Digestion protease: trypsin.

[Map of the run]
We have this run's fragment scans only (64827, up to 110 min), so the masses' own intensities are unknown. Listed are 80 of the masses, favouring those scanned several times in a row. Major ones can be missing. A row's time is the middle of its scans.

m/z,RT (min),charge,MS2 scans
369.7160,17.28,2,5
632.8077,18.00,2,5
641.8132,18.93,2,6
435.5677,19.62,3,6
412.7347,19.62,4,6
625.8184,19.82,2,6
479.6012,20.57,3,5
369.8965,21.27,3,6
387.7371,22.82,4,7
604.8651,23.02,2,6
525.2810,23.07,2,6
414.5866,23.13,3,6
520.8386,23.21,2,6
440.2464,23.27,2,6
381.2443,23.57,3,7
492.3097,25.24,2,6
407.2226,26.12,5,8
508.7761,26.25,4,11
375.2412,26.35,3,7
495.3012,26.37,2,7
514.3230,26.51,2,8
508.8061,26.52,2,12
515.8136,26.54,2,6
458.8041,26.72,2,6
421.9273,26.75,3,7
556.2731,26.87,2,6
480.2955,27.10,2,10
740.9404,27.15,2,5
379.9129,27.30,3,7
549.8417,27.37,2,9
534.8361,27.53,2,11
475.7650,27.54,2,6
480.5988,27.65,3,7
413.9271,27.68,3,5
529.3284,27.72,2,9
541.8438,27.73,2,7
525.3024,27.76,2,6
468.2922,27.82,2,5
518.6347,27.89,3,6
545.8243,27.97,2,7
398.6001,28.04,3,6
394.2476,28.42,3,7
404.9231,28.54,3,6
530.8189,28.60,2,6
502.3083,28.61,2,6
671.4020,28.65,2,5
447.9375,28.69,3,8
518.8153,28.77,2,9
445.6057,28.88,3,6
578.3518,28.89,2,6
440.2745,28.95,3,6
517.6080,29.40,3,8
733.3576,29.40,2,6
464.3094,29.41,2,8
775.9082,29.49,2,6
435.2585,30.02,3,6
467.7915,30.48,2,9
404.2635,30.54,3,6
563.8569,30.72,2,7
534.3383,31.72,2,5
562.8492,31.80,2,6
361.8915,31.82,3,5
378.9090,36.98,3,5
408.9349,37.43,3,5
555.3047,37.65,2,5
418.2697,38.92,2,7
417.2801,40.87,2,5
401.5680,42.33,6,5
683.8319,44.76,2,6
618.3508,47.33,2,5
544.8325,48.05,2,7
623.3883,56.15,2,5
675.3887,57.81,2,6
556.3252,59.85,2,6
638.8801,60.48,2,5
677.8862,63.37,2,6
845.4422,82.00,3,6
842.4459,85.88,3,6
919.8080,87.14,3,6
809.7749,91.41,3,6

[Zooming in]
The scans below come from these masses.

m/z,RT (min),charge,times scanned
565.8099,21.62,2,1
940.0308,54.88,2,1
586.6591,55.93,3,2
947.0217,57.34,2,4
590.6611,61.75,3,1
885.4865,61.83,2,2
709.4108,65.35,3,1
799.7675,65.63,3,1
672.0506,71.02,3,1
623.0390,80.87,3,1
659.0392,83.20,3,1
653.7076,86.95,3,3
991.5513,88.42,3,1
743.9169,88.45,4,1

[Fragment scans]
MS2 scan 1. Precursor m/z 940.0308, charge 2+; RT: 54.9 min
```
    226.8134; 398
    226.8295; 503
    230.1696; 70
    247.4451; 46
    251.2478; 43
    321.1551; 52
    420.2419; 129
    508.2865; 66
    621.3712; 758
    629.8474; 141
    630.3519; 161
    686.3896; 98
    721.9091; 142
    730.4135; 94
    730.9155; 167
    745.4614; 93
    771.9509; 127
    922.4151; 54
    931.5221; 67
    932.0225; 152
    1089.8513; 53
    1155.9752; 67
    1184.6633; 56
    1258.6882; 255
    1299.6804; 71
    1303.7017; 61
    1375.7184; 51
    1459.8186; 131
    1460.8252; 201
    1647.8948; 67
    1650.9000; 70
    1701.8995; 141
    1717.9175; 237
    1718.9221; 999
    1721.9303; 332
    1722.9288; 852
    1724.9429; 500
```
Annotated peaks: y(2)-NH3 at 321.16 | b(1) at 420.24 | y(4) at 508.29 | y(5) at 621.37 | b(5)^2 at 629.85 | b(5)^2 iso1 at 630.35 | b(6)^2 at 686.39 | b(7)^2 at 721.91 | y(9)^2 at 730.41 | y(9)^2 iso1 at 730.92 | precursor-NH3^2 at 931.52 | b(5) at 1258.69 | y(9) at 1459.82 | y(9) iso1 at 1460.83
Candidates:
#1 [TMTpro]-DK[TMTpro]YQDIAVYR [90%]

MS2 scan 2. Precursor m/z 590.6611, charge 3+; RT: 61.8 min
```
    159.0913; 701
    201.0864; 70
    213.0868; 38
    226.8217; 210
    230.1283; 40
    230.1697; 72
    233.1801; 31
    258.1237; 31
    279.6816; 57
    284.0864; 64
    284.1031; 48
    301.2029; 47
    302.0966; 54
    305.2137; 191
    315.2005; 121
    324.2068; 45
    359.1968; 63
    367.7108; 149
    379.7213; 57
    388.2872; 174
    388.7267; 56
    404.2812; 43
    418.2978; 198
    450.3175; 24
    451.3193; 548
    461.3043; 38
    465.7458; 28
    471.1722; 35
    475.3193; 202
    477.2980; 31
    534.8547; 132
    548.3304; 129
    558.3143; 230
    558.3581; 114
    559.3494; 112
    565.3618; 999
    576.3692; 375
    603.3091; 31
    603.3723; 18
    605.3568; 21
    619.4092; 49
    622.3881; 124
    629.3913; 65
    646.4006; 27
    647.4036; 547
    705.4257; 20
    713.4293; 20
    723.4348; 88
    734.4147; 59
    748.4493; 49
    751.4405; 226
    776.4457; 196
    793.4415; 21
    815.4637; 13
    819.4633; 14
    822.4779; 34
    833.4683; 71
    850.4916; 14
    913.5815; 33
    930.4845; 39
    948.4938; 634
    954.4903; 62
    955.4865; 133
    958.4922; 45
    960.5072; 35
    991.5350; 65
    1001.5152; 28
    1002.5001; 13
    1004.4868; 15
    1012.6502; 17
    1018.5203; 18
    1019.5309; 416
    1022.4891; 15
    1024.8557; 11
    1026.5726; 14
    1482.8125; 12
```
Annotated peaks: imm. W at 159.09 | int(AE) at 201.09 | int(AW-CO) at 230.13 | int(AW) at 258.12 | int(EGD-H2O) at 284.09 | int(EGD) at 302.10 | whole tag at 305.21 | y(3)-NH3^2 at 367.71 | b(1) at 418.30 | y(1) at 451.32 | b(2) at 475.32 | y(2)-NH3 at 548.33 | b(3)-H2O at 558.36 | y(2) at 565.36 | b(3) at 576.37 | a(4) at 619.41 | b(4)-H2O at 629.39 | b(4) at 647.40 | y(3)-NH3 at 734.41 | a(5) at 748.45 | y(3) at 751.44 | b(5) at 776.45 | b(6)-H2O at 815.46 | y(4) at 822.48 | b(6) at 833.47 | b(7)-H2O at 930.48 | b(7) at 948.49 | a(8) at 991.54 | b(8)-H2O at 1001.52 | b(8) at 1019.53
Candidates:
#1 [TMTpro]-LGTAEGDAWNK[TMTpro] [99%]

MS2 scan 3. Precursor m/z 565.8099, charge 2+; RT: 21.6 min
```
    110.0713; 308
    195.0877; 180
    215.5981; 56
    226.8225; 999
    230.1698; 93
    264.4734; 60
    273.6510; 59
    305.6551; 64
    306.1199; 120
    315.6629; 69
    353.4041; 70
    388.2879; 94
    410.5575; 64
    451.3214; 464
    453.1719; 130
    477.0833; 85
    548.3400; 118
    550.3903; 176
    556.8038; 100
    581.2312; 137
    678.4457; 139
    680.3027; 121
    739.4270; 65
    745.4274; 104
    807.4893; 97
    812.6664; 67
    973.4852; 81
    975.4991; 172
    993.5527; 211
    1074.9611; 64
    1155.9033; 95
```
Annotated peaks: imm. H at 110.07 | b(2) at 195.09 | b(3)-H2O at 306.12 | y(1) at 451.32 | b(4) at 453.17 | y(2) at 550.39 | precursor-H2O^2 at 556.80 | b(5) at 581.23 | y(3) at 678.45 | b(6) at 680.30 | y(4) at 807.49 | y(6) at 993.55
Candidates:
#1 HGEEQVK[TMTpro] [99%]

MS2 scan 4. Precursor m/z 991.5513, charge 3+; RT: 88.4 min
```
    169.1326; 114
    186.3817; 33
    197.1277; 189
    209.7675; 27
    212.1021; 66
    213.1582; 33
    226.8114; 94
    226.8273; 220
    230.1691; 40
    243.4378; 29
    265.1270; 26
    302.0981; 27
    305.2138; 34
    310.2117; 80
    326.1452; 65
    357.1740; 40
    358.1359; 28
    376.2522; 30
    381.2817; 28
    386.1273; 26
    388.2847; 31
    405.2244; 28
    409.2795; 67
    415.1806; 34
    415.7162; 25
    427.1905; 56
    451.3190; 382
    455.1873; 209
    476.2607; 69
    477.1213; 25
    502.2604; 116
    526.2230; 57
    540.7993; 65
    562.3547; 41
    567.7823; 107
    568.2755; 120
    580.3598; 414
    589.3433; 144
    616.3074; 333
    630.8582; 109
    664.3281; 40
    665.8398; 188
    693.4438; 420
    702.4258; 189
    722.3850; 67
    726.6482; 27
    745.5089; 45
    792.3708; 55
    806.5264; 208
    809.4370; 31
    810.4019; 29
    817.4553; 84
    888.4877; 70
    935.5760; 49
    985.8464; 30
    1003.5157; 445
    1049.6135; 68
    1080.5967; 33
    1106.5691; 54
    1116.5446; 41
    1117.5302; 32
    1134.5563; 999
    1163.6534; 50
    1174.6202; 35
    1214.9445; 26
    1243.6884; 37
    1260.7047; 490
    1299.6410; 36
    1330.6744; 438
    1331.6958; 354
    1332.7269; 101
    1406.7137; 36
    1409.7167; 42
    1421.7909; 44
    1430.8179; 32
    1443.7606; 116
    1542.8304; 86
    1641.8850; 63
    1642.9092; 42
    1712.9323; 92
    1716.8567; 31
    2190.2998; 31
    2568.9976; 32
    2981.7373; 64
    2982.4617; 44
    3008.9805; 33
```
Annotated peaks: int(PV-CO) at 169.13 | int(PV) at 197.13 | int(PN) at 212.10 | int(VI) at 213.16 | int(DAD) at 302.10 | whole tag at 305.21 | int(PVI) at 310.21 | int(PNN) at 326.15 | int(NEL) at 357.17 | int(NNE) at 358.14 | b(4) at 405.22 | int(PVIV) at 409.28 | int(IDAD) at 415.18 | y(1) at 451.32 | int(PNNE) at 455.19 | b(5) at 476.26 | b(10)^2 at 502.26 | y(2)-H2O at 562.35 | b(11)^2 at 567.78 | y(2) at 580.36 | b(6) at 589.34 | b(12)^2 at 616.31 | y(8)^2 at 630.86 | b(13)^2 at 665.84 | y(3) at 693.44 | b(7) at 702.43 | b(14)^2 at 722.39 | y(4) at 806.53 | b(8) at 817.46 | b(9) at 888.49 | y(5) at 935.58 | b(10) at 1003.52 | y(6) at 1049.61 | a(11) at 1106.57 | b(11)-H2O at 1116.54 | b(11) at 1134.56 | y(7) at 1163.65 | y(8)-NH3 at 1243.69 | y(8) at 1260.70 | b(13) at 1330.67 | y(22)-NH3^2 at 1332.73 | y(10) at 1430.82 | b(14) at 1443.76 | b(15) at 1542.83 | b(16) at 1641.89 | b(17) at 1712.93
Candidates:
#1 HGPLALIDADMPVIVVAPNNELLEK[TMTpro] [99%]

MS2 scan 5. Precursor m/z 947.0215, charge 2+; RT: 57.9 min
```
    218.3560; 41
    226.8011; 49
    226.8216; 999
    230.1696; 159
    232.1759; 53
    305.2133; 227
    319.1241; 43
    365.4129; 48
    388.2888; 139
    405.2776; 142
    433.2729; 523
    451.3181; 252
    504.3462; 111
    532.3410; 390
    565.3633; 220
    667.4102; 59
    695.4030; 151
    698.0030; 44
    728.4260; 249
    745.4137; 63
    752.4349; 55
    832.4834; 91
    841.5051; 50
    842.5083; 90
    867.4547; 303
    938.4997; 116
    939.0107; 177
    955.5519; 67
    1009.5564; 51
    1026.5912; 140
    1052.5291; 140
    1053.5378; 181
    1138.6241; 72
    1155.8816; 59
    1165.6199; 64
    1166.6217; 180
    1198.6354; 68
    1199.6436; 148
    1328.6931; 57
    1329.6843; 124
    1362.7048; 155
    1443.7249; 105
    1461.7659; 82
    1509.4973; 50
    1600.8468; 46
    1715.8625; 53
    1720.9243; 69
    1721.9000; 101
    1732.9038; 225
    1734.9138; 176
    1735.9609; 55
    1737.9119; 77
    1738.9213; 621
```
Annotated peaks: whole tag at 305.21 | a(1) at 405.28 | b(1) at 433.27 | y(1) at 451.32 | a(2) at 504.35 | b(2) at 532.34 | y(2) at 565.36 | a(3) at 667.41 | b(3) at 695.40 | y(3) at 728.43 | b(4) at 752.43 | y(4) at 841.51 | b(5) at 867.45 | b(6) at 938.50 | y(5) at 955.55 | y(6)-NH3 at 1009.56 | y(6) at 1026.59 | b(7) at 1052.53 | b(7) iso1 at 1053.54 | b(8) at 1165.62 | y(8) at 1198.64 | b(9) at 1328.69 | y(10)-NH3 at 1443.72
Candidates:
#1 [TMTpro]-QVYGN[Deamidated]ANLYNK[TMTpro] [99%]

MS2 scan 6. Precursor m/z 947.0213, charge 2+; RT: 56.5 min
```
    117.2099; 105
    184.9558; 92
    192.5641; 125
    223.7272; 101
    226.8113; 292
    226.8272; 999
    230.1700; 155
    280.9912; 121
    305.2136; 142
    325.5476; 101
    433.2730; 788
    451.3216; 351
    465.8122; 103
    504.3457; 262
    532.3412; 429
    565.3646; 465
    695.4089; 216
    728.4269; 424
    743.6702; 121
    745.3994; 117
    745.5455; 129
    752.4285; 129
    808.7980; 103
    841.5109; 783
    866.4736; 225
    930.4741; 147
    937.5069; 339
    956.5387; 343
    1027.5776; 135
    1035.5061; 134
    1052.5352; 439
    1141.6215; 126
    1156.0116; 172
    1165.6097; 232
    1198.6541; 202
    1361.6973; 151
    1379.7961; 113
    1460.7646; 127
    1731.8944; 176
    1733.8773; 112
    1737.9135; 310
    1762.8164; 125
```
Same precursor as scan 5. A modification may sit on another residue here, which would move the fragments between the two sites. Shared peaks include scan 5's b(4), b(7), b(8), y(1), y(2), y(3), y(4) and y(8).
Annotated peaks: whole tag at 305.21 | b(1) at 433.27 | y(1) at 451.32 | a(2) at 504.35 | b(2) at 532.34 | y(2) at 565.36 | b(3) at 695.41 | y(3) at 728.43 | b(4) at 752.43 | y(4) at 841.51 | b(5) at 866.47 | b(6) at 937.51 | y(5) at 956.54 | y(6) at 1027.58 | b(7)-NH3 at 1035.51 | b(7) at 1052.54 | y(7) at 1141.62 | b(8) at 1165.61 | y(8) at 1198.65 | y(9) at 1361.70 | y(10) at 1460.76
Candidates:
#1 [TMTpro]-QVYGNAN[Deamidated]LYNK[TMTpro] [99%]

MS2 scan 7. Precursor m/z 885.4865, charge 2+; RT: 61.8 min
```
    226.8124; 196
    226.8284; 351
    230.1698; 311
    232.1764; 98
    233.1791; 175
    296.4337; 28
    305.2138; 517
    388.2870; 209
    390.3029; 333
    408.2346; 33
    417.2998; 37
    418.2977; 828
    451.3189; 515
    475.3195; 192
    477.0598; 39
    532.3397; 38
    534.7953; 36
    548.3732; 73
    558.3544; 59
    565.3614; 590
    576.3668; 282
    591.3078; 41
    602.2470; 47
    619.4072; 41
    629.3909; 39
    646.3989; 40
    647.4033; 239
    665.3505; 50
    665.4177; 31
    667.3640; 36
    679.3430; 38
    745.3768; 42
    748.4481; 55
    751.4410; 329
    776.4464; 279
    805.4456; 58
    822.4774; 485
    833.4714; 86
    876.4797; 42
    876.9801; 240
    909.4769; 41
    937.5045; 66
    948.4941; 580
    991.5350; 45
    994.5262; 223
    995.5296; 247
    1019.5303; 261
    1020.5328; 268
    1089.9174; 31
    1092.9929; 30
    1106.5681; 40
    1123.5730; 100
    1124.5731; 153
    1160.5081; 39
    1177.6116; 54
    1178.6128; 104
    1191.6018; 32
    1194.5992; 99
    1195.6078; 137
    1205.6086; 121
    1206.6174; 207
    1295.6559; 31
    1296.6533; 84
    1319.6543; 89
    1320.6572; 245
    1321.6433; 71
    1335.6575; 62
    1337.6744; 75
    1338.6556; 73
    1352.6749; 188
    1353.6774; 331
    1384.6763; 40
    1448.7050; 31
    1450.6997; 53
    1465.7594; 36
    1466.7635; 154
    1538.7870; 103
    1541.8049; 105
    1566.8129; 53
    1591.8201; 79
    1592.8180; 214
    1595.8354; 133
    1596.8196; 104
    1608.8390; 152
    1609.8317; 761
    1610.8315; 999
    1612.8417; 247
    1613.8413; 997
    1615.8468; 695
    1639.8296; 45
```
The same neutral mass as scan 2, at another charge and at about the same time. The peaks in common include scan 2's b(5), b(6), b(7), b(8), y(1), y(2), y(3) and y(4).
Annotated peaks: whole tag at 305.21 | a(1) at 390.30 | b(1) at 418.30 | y(1) at 451.32 | b(2) at 475.32 | a(3) at 548.37 | b(3)-H2O at 558.35 | y(2) at 565.36 | b(3) at 576.37 | a(4) at 619.41 | b(4)-H2O at 629.39 | b(4) at 647.40 | a(5) at 748.45 | y(3) at 751.44 | b(5) at 776.45 | y(4)-NH3 at 805.45 | y(4) at 822.48 | b(6) at 833.47 | precursor-H2O^2 at 876.48 | precursor-NH3^2 at 876.98 | y(5) at 937.50 | b(7) at 948.49 | a(8) at 991.54 | y(6) at 994.53 | y(6) iso1 at 995.53 | b(8) at 1019.53 | b(8) iso1 at 1020.53 | y(7) at 1123.57 | a(9) at 1177.61 | y(8) at 1194.60 | y(8) iso1 at 1195.61 | b(9) at 1205.61 | y(9) at 1295.66 | b(10) at 1319.65 | y(10)-NH3 at 1335.66 | y(10) at 1352.67
Candidates:
#1 [TMTpro]-LGTAEGDAWNK[TMTpro] [99%]

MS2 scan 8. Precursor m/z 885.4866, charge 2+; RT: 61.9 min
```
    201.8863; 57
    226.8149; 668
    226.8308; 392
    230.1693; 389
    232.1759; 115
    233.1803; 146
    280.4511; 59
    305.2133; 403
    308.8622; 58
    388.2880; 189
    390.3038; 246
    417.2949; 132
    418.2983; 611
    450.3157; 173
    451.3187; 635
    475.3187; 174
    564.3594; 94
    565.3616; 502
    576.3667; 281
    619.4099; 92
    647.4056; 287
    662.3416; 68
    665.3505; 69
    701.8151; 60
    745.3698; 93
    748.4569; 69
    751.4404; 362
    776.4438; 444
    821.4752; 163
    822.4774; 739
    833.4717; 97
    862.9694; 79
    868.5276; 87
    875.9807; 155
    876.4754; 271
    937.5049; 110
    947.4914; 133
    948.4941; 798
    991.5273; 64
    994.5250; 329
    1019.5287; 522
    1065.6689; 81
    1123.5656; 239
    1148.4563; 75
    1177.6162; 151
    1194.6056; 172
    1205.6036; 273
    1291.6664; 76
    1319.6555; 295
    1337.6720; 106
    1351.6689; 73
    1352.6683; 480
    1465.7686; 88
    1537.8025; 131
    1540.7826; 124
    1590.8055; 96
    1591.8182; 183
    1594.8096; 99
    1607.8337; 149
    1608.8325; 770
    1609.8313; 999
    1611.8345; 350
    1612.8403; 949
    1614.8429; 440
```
Same precursor as scan 7 and at about the same time. Recurring here: scan 7's y(2), y(3), y(4), y(5), y(6), y(7), y(8) and y(10).
Annotated peaks: whole tag at 305.21 | a(1) at 390.30 | b(1) at 418.30 | y(1) at 451.32 | b(2) at 475.32 | y(2) at 565.36 | b(3) at 576.37 | a(4) at 619.41 | b(4) at 647.41 | y(3) at 751.44 | b(5) at 776.44 | y(4) at 822.48 | b(6) at 833.47 | precursor-H2O^2 at 876.48 | y(5) at 937.50 | b(7) at 948.49 | y(6) at 994.53 | b(8) at 1019.53 | y(7) at 1123.57 | a(9) at 1177.62 | y(8) at 1194.61 | b(9) at 1205.60 | b(10) at 1319.66 | y(10) at 1352.67
Candidates:
#1 [TMTpro]-LGTAEGDAWNK[TMTpro] [99%]

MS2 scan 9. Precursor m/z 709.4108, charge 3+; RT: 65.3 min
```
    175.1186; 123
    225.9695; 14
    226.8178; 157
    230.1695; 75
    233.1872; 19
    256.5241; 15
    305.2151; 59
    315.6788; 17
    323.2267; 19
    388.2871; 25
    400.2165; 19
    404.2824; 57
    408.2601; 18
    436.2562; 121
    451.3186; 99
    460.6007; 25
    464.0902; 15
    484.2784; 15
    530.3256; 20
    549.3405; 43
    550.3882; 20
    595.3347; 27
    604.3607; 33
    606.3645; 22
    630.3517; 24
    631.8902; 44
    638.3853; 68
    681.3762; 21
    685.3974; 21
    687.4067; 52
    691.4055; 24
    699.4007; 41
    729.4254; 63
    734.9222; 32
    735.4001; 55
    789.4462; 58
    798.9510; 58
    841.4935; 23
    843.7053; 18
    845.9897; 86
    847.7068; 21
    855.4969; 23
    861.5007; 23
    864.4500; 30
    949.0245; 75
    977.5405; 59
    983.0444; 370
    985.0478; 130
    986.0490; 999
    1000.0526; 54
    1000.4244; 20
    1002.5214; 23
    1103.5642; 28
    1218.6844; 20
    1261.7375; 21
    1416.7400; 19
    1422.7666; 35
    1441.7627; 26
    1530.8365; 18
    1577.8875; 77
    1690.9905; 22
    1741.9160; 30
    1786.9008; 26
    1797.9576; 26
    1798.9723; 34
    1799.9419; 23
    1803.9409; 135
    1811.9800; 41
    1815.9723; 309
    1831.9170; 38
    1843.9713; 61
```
Annotated peaks: y(1) at 175.12 | whole tag at 305.22 | y(3)-NH3 at 400.22 | a(1) at 408.26 | b(1) at 436.26 | int(QILE) at 484.28 | y(4) at 530.33 | b(2) at 549.34 | b(3) at 606.36 | y(8)^2 at 631.89 | y(9)-H2O^2 at 687.41 | b(7)^2 at 699.40 | y(6) at 729.43 | b(8)^2 at 734.92 | b(4) at 735.40 | y(11)^2 at 789.45 | b(9)^2 at 798.95 | y(12)^2 at 845.99 | b(10)^2 at 855.50 | b(5) at 864.45 | y(11) at 1577.89 | y(12) at 1690.99
Candidates:
#1 [TMTpro]-MIGEETK[TMTpro]AQILER [99%]

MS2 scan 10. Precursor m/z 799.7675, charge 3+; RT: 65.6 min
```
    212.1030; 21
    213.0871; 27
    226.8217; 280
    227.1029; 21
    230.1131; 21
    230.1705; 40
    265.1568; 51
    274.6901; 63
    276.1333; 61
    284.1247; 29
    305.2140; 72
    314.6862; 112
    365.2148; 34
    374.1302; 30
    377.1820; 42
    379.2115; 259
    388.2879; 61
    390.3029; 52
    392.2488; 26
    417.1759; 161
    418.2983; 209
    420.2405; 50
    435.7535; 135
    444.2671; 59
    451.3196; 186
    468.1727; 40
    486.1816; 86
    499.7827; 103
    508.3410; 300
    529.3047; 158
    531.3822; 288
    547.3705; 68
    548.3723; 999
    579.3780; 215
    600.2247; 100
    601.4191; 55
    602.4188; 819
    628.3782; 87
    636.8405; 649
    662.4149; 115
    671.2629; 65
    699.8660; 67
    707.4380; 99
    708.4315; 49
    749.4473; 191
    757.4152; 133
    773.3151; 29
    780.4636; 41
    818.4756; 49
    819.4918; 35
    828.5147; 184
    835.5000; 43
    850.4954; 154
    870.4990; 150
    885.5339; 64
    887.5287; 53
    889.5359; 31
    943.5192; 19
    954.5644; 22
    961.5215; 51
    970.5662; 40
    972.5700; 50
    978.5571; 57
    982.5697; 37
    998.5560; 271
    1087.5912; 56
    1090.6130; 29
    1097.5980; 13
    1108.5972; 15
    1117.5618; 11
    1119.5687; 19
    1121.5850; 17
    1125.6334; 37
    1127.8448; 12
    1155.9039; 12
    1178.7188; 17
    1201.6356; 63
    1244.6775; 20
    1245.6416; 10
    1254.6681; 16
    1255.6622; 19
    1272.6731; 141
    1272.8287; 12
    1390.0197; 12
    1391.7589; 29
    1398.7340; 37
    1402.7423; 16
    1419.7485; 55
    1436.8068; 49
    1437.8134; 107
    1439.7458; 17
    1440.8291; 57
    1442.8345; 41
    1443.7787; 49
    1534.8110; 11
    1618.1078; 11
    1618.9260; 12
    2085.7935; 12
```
Annotated peaks: int(NP) at 212.10 | int(PE) at 227.10 | int(QT) at 230.11 | y(2)^2 at 274.69 | int(FQ) at 276.13 | int(PEG) at 284.12 | whole tag at 305.21 | int(GSDN) at 374.13 | int(FQT) at 377.18 | a(1) at 390.30 | b(1) at 418.30 | y(1) at 451.32 | int(PEGSD) at 486.18 | b(2) at 531.38 | y(2) at 548.37 | int(PEGSDN) at 600.22 | b(3) at 602.42 | y(3) at 662.41 | y(4) at 749.45 | b(5) at 828.51 | y(5) at 850.50 | b(6) at 885.53 | b(7)-H2O at 954.56 | y(6)-NH3 at 961.52 | b(7) at 972.57 | y(6) at 978.56 | b(8) at 1087.59 | y(7)-NH3 at 1108.60 | b(9) at 1201.64 | a(10) at 1244.68 | b(10)-H2O at 1254.67 | b(10)-H2O iso1 at 1255.66 | b(10) at 1272.67 | b(11) at 1419.75
Candidates:
#1 [TMTpro]-IIAPEGSDNAFQTSNPK[TMTpro] [99%]

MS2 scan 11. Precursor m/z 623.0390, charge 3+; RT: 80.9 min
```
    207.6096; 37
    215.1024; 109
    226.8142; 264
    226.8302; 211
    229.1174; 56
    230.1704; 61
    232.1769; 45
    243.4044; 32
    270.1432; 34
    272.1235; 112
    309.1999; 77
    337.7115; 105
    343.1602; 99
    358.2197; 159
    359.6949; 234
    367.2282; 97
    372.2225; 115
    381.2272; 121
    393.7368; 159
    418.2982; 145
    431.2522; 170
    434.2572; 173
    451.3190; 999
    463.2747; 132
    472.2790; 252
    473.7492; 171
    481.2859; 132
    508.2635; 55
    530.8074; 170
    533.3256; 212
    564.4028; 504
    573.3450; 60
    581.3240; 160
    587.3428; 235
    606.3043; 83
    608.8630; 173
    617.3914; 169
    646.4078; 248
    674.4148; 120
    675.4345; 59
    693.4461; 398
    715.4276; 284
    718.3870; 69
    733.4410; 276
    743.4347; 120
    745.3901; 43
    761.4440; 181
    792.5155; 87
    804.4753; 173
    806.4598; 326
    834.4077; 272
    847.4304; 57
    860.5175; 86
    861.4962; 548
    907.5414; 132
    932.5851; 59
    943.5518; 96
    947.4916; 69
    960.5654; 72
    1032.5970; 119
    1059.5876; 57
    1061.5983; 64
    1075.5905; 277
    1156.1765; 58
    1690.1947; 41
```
Annotated peaks: int(VD) at 215.10 | int(DL) at 229.12 | int(GVD) at 272.12 | int(AGVD) at 343.16 | b(1) at 418.30 | y(1) at 451.32 | b(2) at 533.33 | y(2) at 564.40 | b(3) at 646.41 | y(3)-H2O at 675.43 | y(3) at 693.45 | b(4)-H2O at 715.43 | b(4) at 733.44 | y(4) at 792.52 | b(5) at 804.48 | b(6) at 861.50 | y(5) at 907.54 | b(7) at 960.57 | b(8) at 1075.59
Candidates:
#1 [TMTpro]-LDLSAGVDVEIK[TMTpro] [99%]

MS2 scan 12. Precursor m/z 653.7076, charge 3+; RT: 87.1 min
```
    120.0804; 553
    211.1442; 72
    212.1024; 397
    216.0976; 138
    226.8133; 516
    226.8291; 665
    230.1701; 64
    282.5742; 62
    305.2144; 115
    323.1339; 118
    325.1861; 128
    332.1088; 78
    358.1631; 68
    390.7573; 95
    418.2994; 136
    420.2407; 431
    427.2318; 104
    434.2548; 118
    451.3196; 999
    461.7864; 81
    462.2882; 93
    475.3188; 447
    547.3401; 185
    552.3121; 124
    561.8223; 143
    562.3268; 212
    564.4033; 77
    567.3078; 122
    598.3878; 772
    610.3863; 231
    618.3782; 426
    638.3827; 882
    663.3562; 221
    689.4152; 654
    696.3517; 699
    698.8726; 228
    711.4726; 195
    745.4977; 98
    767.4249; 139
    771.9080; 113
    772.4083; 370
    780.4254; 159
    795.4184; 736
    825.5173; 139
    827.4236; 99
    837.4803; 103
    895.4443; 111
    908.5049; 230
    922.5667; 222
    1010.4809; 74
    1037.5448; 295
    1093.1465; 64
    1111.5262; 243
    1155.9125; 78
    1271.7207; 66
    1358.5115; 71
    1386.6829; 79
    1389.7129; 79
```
Annotated peaks: imm. F at 120.08 | whole tag at 305.21 | int(PNL) at 325.19 | b(1) at 420.24 | y(1) at 451.32 | y(5)^2 at 461.79 | y(5)^2 iso1 at 462.29 | b(2) at 567.31 | y(2) at 598.39 | b(3) at 696.35 | y(3) at 711.47 | a(4) at 767.42 | b(4) at 795.42 | y(4) at 825.52 | b(5) at 908.50 | y(5) at 922.57 | b(6) at 1037.54
Candidates:
#1 [TMTpro]-N[Deamidated]FEVIEPNLFK[TMTpro] [99%]

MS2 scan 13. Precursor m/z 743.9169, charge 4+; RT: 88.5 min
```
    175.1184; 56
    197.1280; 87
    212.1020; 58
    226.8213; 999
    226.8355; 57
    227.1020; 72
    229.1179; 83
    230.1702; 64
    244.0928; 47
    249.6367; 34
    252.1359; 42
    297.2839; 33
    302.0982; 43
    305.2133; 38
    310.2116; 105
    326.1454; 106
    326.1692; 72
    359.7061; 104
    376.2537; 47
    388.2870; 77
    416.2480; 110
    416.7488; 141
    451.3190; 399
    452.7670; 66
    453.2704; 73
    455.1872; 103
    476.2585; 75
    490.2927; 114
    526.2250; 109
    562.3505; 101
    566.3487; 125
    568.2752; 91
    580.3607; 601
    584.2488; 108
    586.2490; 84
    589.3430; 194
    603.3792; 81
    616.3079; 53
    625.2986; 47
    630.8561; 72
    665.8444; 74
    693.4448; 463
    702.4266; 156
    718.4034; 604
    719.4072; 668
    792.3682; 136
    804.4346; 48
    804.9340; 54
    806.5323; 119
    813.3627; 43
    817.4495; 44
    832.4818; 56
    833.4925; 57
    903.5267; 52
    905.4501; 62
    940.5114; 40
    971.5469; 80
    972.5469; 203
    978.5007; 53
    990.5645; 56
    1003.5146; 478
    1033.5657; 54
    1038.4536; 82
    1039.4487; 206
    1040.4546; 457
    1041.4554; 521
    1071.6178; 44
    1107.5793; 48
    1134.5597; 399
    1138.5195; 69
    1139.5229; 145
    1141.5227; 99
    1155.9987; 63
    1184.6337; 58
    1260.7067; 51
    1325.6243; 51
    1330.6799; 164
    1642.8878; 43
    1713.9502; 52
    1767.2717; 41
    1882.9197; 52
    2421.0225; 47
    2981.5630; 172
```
Same neutral mass as scan 4, at another charge and at about the same time. Recurring here: scan 4's b(13), b(13)^2, y(1), y(2), y(3), y(4), y(8) and y(8)^2.
Annotated peaks: int(DAD) at 302.10 | whole tag at 305.21 | int(PVI) at 310.21 | int(PNN) at 326.15 | y(1) at 451.32 | int(PNNE) at 455.19 | b(5) at 476.26 | y(2)-H2O at 562.35 | y(2) at 580.36 | b(6) at 589.34 | b(12)^2 at 616.31 | y(8)^2 at 630.86 | b(13)^2 at 665.84 | y(3) at 693.44 | b(7) at 702.43 | y(4) at 806.53 | b(8) at 817.45 | b(10) at 1003.51 | b(11) at 1134.56 | y(8) at 1260.71 | b(13) at 1330.68
Candidates:
#1 HGPLALIDADMPVIVVAPNNELLEK[TMTpro] [99%]

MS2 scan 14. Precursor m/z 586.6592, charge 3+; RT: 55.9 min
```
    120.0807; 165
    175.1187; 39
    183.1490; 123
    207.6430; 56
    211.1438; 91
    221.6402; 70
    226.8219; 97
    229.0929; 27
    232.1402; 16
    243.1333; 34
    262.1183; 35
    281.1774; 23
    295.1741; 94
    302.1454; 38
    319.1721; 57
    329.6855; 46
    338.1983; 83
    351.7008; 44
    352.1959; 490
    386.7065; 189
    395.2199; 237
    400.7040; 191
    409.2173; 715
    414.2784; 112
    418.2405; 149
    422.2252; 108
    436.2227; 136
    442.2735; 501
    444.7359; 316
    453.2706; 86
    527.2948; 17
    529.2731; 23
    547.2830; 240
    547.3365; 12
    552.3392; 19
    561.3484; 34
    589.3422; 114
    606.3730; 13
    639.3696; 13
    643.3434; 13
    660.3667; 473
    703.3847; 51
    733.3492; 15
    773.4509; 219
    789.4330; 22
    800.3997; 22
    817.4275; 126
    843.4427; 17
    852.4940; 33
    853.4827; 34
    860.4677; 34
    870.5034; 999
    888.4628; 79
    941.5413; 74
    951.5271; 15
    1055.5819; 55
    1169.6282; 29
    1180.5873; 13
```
Annotated peaks: imm. F at 120.08 | y(1) at 175.12 | int(PI-CO) at 183.15 | int(PI) at 211.14 | b(1)^2 at 221.64 | int(NN) at 229.09 | y(2) at 232.14 | int(IE) at 243.13 | int(FN) at 262.12 | b(2)^2 at 295.17 | y(3)-NH3 at 302.15 | y(3) at 319.17 | b(3)^2 at 352.20 | b(4)-NH3^2 at 400.70 | b(4)^2 at 409.22 | a(1) at 414.28 | y(4) at 418.24 | b(5)-NH3^2 at 436.22 | b(1) at 442.27 | b(5)^2 at 444.74 | int(PIIE) at 453.27 | y(5)-H2O at 529.27 | y(5) at 547.28 | int(PIIEV) at 552.34 | a(2) at 561.35 | b(2) at 589.34 | int(PIIEVS) at 639.37 | y(6)-NH3 at 643.34 | y(6) at 660.37 | b(3) at 703.38 | y(7) at 773.45 | a(4) at 789.43 | b(4)-NH3 at 800.40 | b(4) at 817.43 | y(8)-H2O at 852.49 | y(8)-NH3 at 853.48 | a(5) at 860.47 | y(8) at 870.50 | b(5) at 888.46 | y(9) at 941.54 | y(10) at 1055.58 | y(11) at 1169.63
Candidates:
#1 [TMTpro]-HFNNAPIIEVSGR [99%]

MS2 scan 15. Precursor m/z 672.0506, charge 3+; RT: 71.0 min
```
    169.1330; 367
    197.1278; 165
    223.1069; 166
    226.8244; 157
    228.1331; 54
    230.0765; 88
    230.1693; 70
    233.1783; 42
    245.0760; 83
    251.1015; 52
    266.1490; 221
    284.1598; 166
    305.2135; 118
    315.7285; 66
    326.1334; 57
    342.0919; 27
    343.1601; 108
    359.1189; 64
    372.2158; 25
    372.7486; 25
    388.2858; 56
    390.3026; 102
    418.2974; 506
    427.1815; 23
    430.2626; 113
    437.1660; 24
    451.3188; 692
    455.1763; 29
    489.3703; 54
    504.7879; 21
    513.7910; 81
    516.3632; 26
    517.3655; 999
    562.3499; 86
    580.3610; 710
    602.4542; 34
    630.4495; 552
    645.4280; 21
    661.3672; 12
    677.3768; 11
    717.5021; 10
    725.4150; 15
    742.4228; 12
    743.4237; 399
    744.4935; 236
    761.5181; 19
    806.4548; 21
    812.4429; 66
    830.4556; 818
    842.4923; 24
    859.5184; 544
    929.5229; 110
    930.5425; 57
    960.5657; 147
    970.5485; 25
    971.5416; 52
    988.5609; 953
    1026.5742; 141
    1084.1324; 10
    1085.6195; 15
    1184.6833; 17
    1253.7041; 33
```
Annotated peaks: int(PV-CO) at 169.13 | int(PV) at 197.13 | int(SY-CO) at 223.11 | int(LN) at 228.13 | int(ND) at 230.08 | int(DE) at 245.08 | int(SY) at 251.10 | int(PVS-H2O) at 266.15 | int(PVS) at 284.16 | whole tag at 305.21 | int(LND) at 343.16 | int(NDE) at 359.12 | y(3)^2 at 372.22 | a(1) at 390.30 | b(1) at 418.30 | y(1) at 451.32 | a(2) at 489.37 | y(6)-H2O^2 at 504.79 | y(6)^2 at 513.79 | b(2) at 517.37 | y(2)-H2O at 562.35 | y(2) at 580.36 | a(3) at 602.45 | b(3) at 630.45 | y(3)-H2O at 725.42 | y(3) at 743.42 | b(4) at 744.49 | y(4)-H2O at 812.44 | y(4) at 830.46 | b(5)-NH3 at 842.49 | b(5) at 859.52 | y(5) at 929.52 | a(6) at 960.57 | b(6)-H2O at 970.55 | b(6)-NH3 at 971.54 | b(6) at 988.56 | y(6) at 1026.57 | b(7) at 1085.62 | b(8) at 1184.68 | b(9)-H2O at 1253.70
Candidates:
#1 [TMTpro]-LVLNDEPVSYEK[TMTpro] [99%]

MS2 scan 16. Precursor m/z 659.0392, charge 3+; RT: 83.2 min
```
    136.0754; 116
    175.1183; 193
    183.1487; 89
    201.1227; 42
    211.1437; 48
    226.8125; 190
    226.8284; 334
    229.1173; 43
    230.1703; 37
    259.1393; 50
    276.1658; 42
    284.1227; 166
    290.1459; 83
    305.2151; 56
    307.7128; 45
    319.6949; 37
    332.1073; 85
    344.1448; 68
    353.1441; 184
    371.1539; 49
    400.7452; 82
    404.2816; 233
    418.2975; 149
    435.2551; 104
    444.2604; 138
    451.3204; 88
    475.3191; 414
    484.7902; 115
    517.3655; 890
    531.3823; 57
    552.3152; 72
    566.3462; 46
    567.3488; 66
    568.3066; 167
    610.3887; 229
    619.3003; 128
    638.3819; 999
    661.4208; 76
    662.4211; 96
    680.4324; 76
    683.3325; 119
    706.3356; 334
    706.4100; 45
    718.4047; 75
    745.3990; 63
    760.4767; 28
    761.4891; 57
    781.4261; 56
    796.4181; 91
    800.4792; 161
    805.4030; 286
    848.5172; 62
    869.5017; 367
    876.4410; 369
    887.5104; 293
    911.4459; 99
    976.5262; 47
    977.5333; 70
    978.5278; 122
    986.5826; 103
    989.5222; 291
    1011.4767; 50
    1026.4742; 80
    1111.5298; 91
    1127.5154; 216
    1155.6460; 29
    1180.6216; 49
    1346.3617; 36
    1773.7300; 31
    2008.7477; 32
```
Annotated peaks: y(1) at 175.12 | int(PAD) at 284.12 | y(2) at 290.15 | whole tag at 305.22 | int(PADS) at 371.15 | b(1) at 404.28 | b(2) at 517.37 | y(5) at 619.30 | y(6) at 706.34 | b(5) at 800.48 | y(7) at 805.40 | b(6)-H2O at 869.50 | y(8) at 876.44 | b(6) at 887.51 | b(7) at 986.58 | y(9) at 989.52
Candidates:
#1 [TMTpro]-VIPADSVLAVSSLEDR [99%]

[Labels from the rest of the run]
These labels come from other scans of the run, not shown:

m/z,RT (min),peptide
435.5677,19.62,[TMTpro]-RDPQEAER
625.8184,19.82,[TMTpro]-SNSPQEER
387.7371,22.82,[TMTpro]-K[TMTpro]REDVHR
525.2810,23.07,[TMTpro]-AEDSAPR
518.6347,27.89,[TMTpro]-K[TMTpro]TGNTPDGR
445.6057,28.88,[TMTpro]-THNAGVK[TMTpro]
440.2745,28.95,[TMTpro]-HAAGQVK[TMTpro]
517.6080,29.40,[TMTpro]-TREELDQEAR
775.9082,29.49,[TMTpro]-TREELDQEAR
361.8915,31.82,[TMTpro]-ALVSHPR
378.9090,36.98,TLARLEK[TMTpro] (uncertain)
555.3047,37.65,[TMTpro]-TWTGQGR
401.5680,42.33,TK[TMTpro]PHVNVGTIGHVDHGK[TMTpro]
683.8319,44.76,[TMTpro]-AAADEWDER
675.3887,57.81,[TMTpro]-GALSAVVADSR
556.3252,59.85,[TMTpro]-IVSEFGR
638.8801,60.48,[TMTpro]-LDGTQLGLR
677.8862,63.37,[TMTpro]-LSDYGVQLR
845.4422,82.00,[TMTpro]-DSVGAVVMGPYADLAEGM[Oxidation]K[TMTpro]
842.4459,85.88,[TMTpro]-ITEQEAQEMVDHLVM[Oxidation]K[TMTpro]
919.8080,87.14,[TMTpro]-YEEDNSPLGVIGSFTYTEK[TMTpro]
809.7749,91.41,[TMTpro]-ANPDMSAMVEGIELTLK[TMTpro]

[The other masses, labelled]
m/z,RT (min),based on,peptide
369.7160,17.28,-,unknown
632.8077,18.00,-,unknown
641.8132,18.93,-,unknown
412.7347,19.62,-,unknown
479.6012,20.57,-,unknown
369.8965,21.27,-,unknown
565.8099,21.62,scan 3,HGEEQVK[TMTpro]
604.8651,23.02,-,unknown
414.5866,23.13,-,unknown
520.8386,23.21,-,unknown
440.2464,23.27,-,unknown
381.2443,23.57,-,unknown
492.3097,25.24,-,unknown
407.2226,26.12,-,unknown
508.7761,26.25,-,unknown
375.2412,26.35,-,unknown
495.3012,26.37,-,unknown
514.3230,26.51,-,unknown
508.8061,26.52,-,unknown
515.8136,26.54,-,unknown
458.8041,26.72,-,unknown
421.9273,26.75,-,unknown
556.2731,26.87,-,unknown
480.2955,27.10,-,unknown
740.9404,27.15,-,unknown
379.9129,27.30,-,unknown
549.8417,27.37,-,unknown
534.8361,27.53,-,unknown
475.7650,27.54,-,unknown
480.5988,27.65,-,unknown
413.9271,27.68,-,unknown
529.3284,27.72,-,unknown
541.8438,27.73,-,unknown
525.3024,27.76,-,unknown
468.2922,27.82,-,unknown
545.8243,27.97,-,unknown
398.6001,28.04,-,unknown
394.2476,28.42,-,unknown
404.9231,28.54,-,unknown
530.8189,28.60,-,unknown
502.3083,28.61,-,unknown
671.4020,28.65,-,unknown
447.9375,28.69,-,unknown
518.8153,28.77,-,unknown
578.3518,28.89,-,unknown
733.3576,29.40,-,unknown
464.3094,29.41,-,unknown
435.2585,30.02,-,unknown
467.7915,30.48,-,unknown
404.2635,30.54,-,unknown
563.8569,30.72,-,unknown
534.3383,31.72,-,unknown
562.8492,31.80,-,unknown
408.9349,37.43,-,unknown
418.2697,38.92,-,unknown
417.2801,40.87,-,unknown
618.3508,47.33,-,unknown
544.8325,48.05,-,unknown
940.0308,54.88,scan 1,[TMTpro]-DK[TMTpro]YQDIAVYR
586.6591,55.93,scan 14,[TMTpro]-HFNNAPIIEVSGR
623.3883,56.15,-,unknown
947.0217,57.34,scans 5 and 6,[TMTpro]-QVYGNAN[Deamidated]LYNK[TMTpro]
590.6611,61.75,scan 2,[TMTpro]-LGTAEGDAWNK[TMTpro]
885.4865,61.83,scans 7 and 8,[TMTpro]-LGTAEGDAWNK[TMTpro]
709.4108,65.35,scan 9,[TMTpro]-MIGEETK[TMTpro]AQILER
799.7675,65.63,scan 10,[TMTpro]-IIAPEGSDNAFQTSNPK[TMTpro]
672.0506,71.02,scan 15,[TMTpro]-LVLNDEPVSYEK[TMTpro]
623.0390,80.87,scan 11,[TMTpro]-LDLSAGVDVEIK[TMTpro]
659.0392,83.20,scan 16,[TMTpro]-VIPADSVLAVSSLEDR
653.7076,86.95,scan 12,[TMTpro]-N[Deamidated]FEVIEPNLFK[TMTpro]
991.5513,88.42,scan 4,HGPLALIDADMPVIVVAPNNELLEK[TMTpro]
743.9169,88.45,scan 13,HGPLALIDADMPVIVVAPNNELLEK[TMTpro]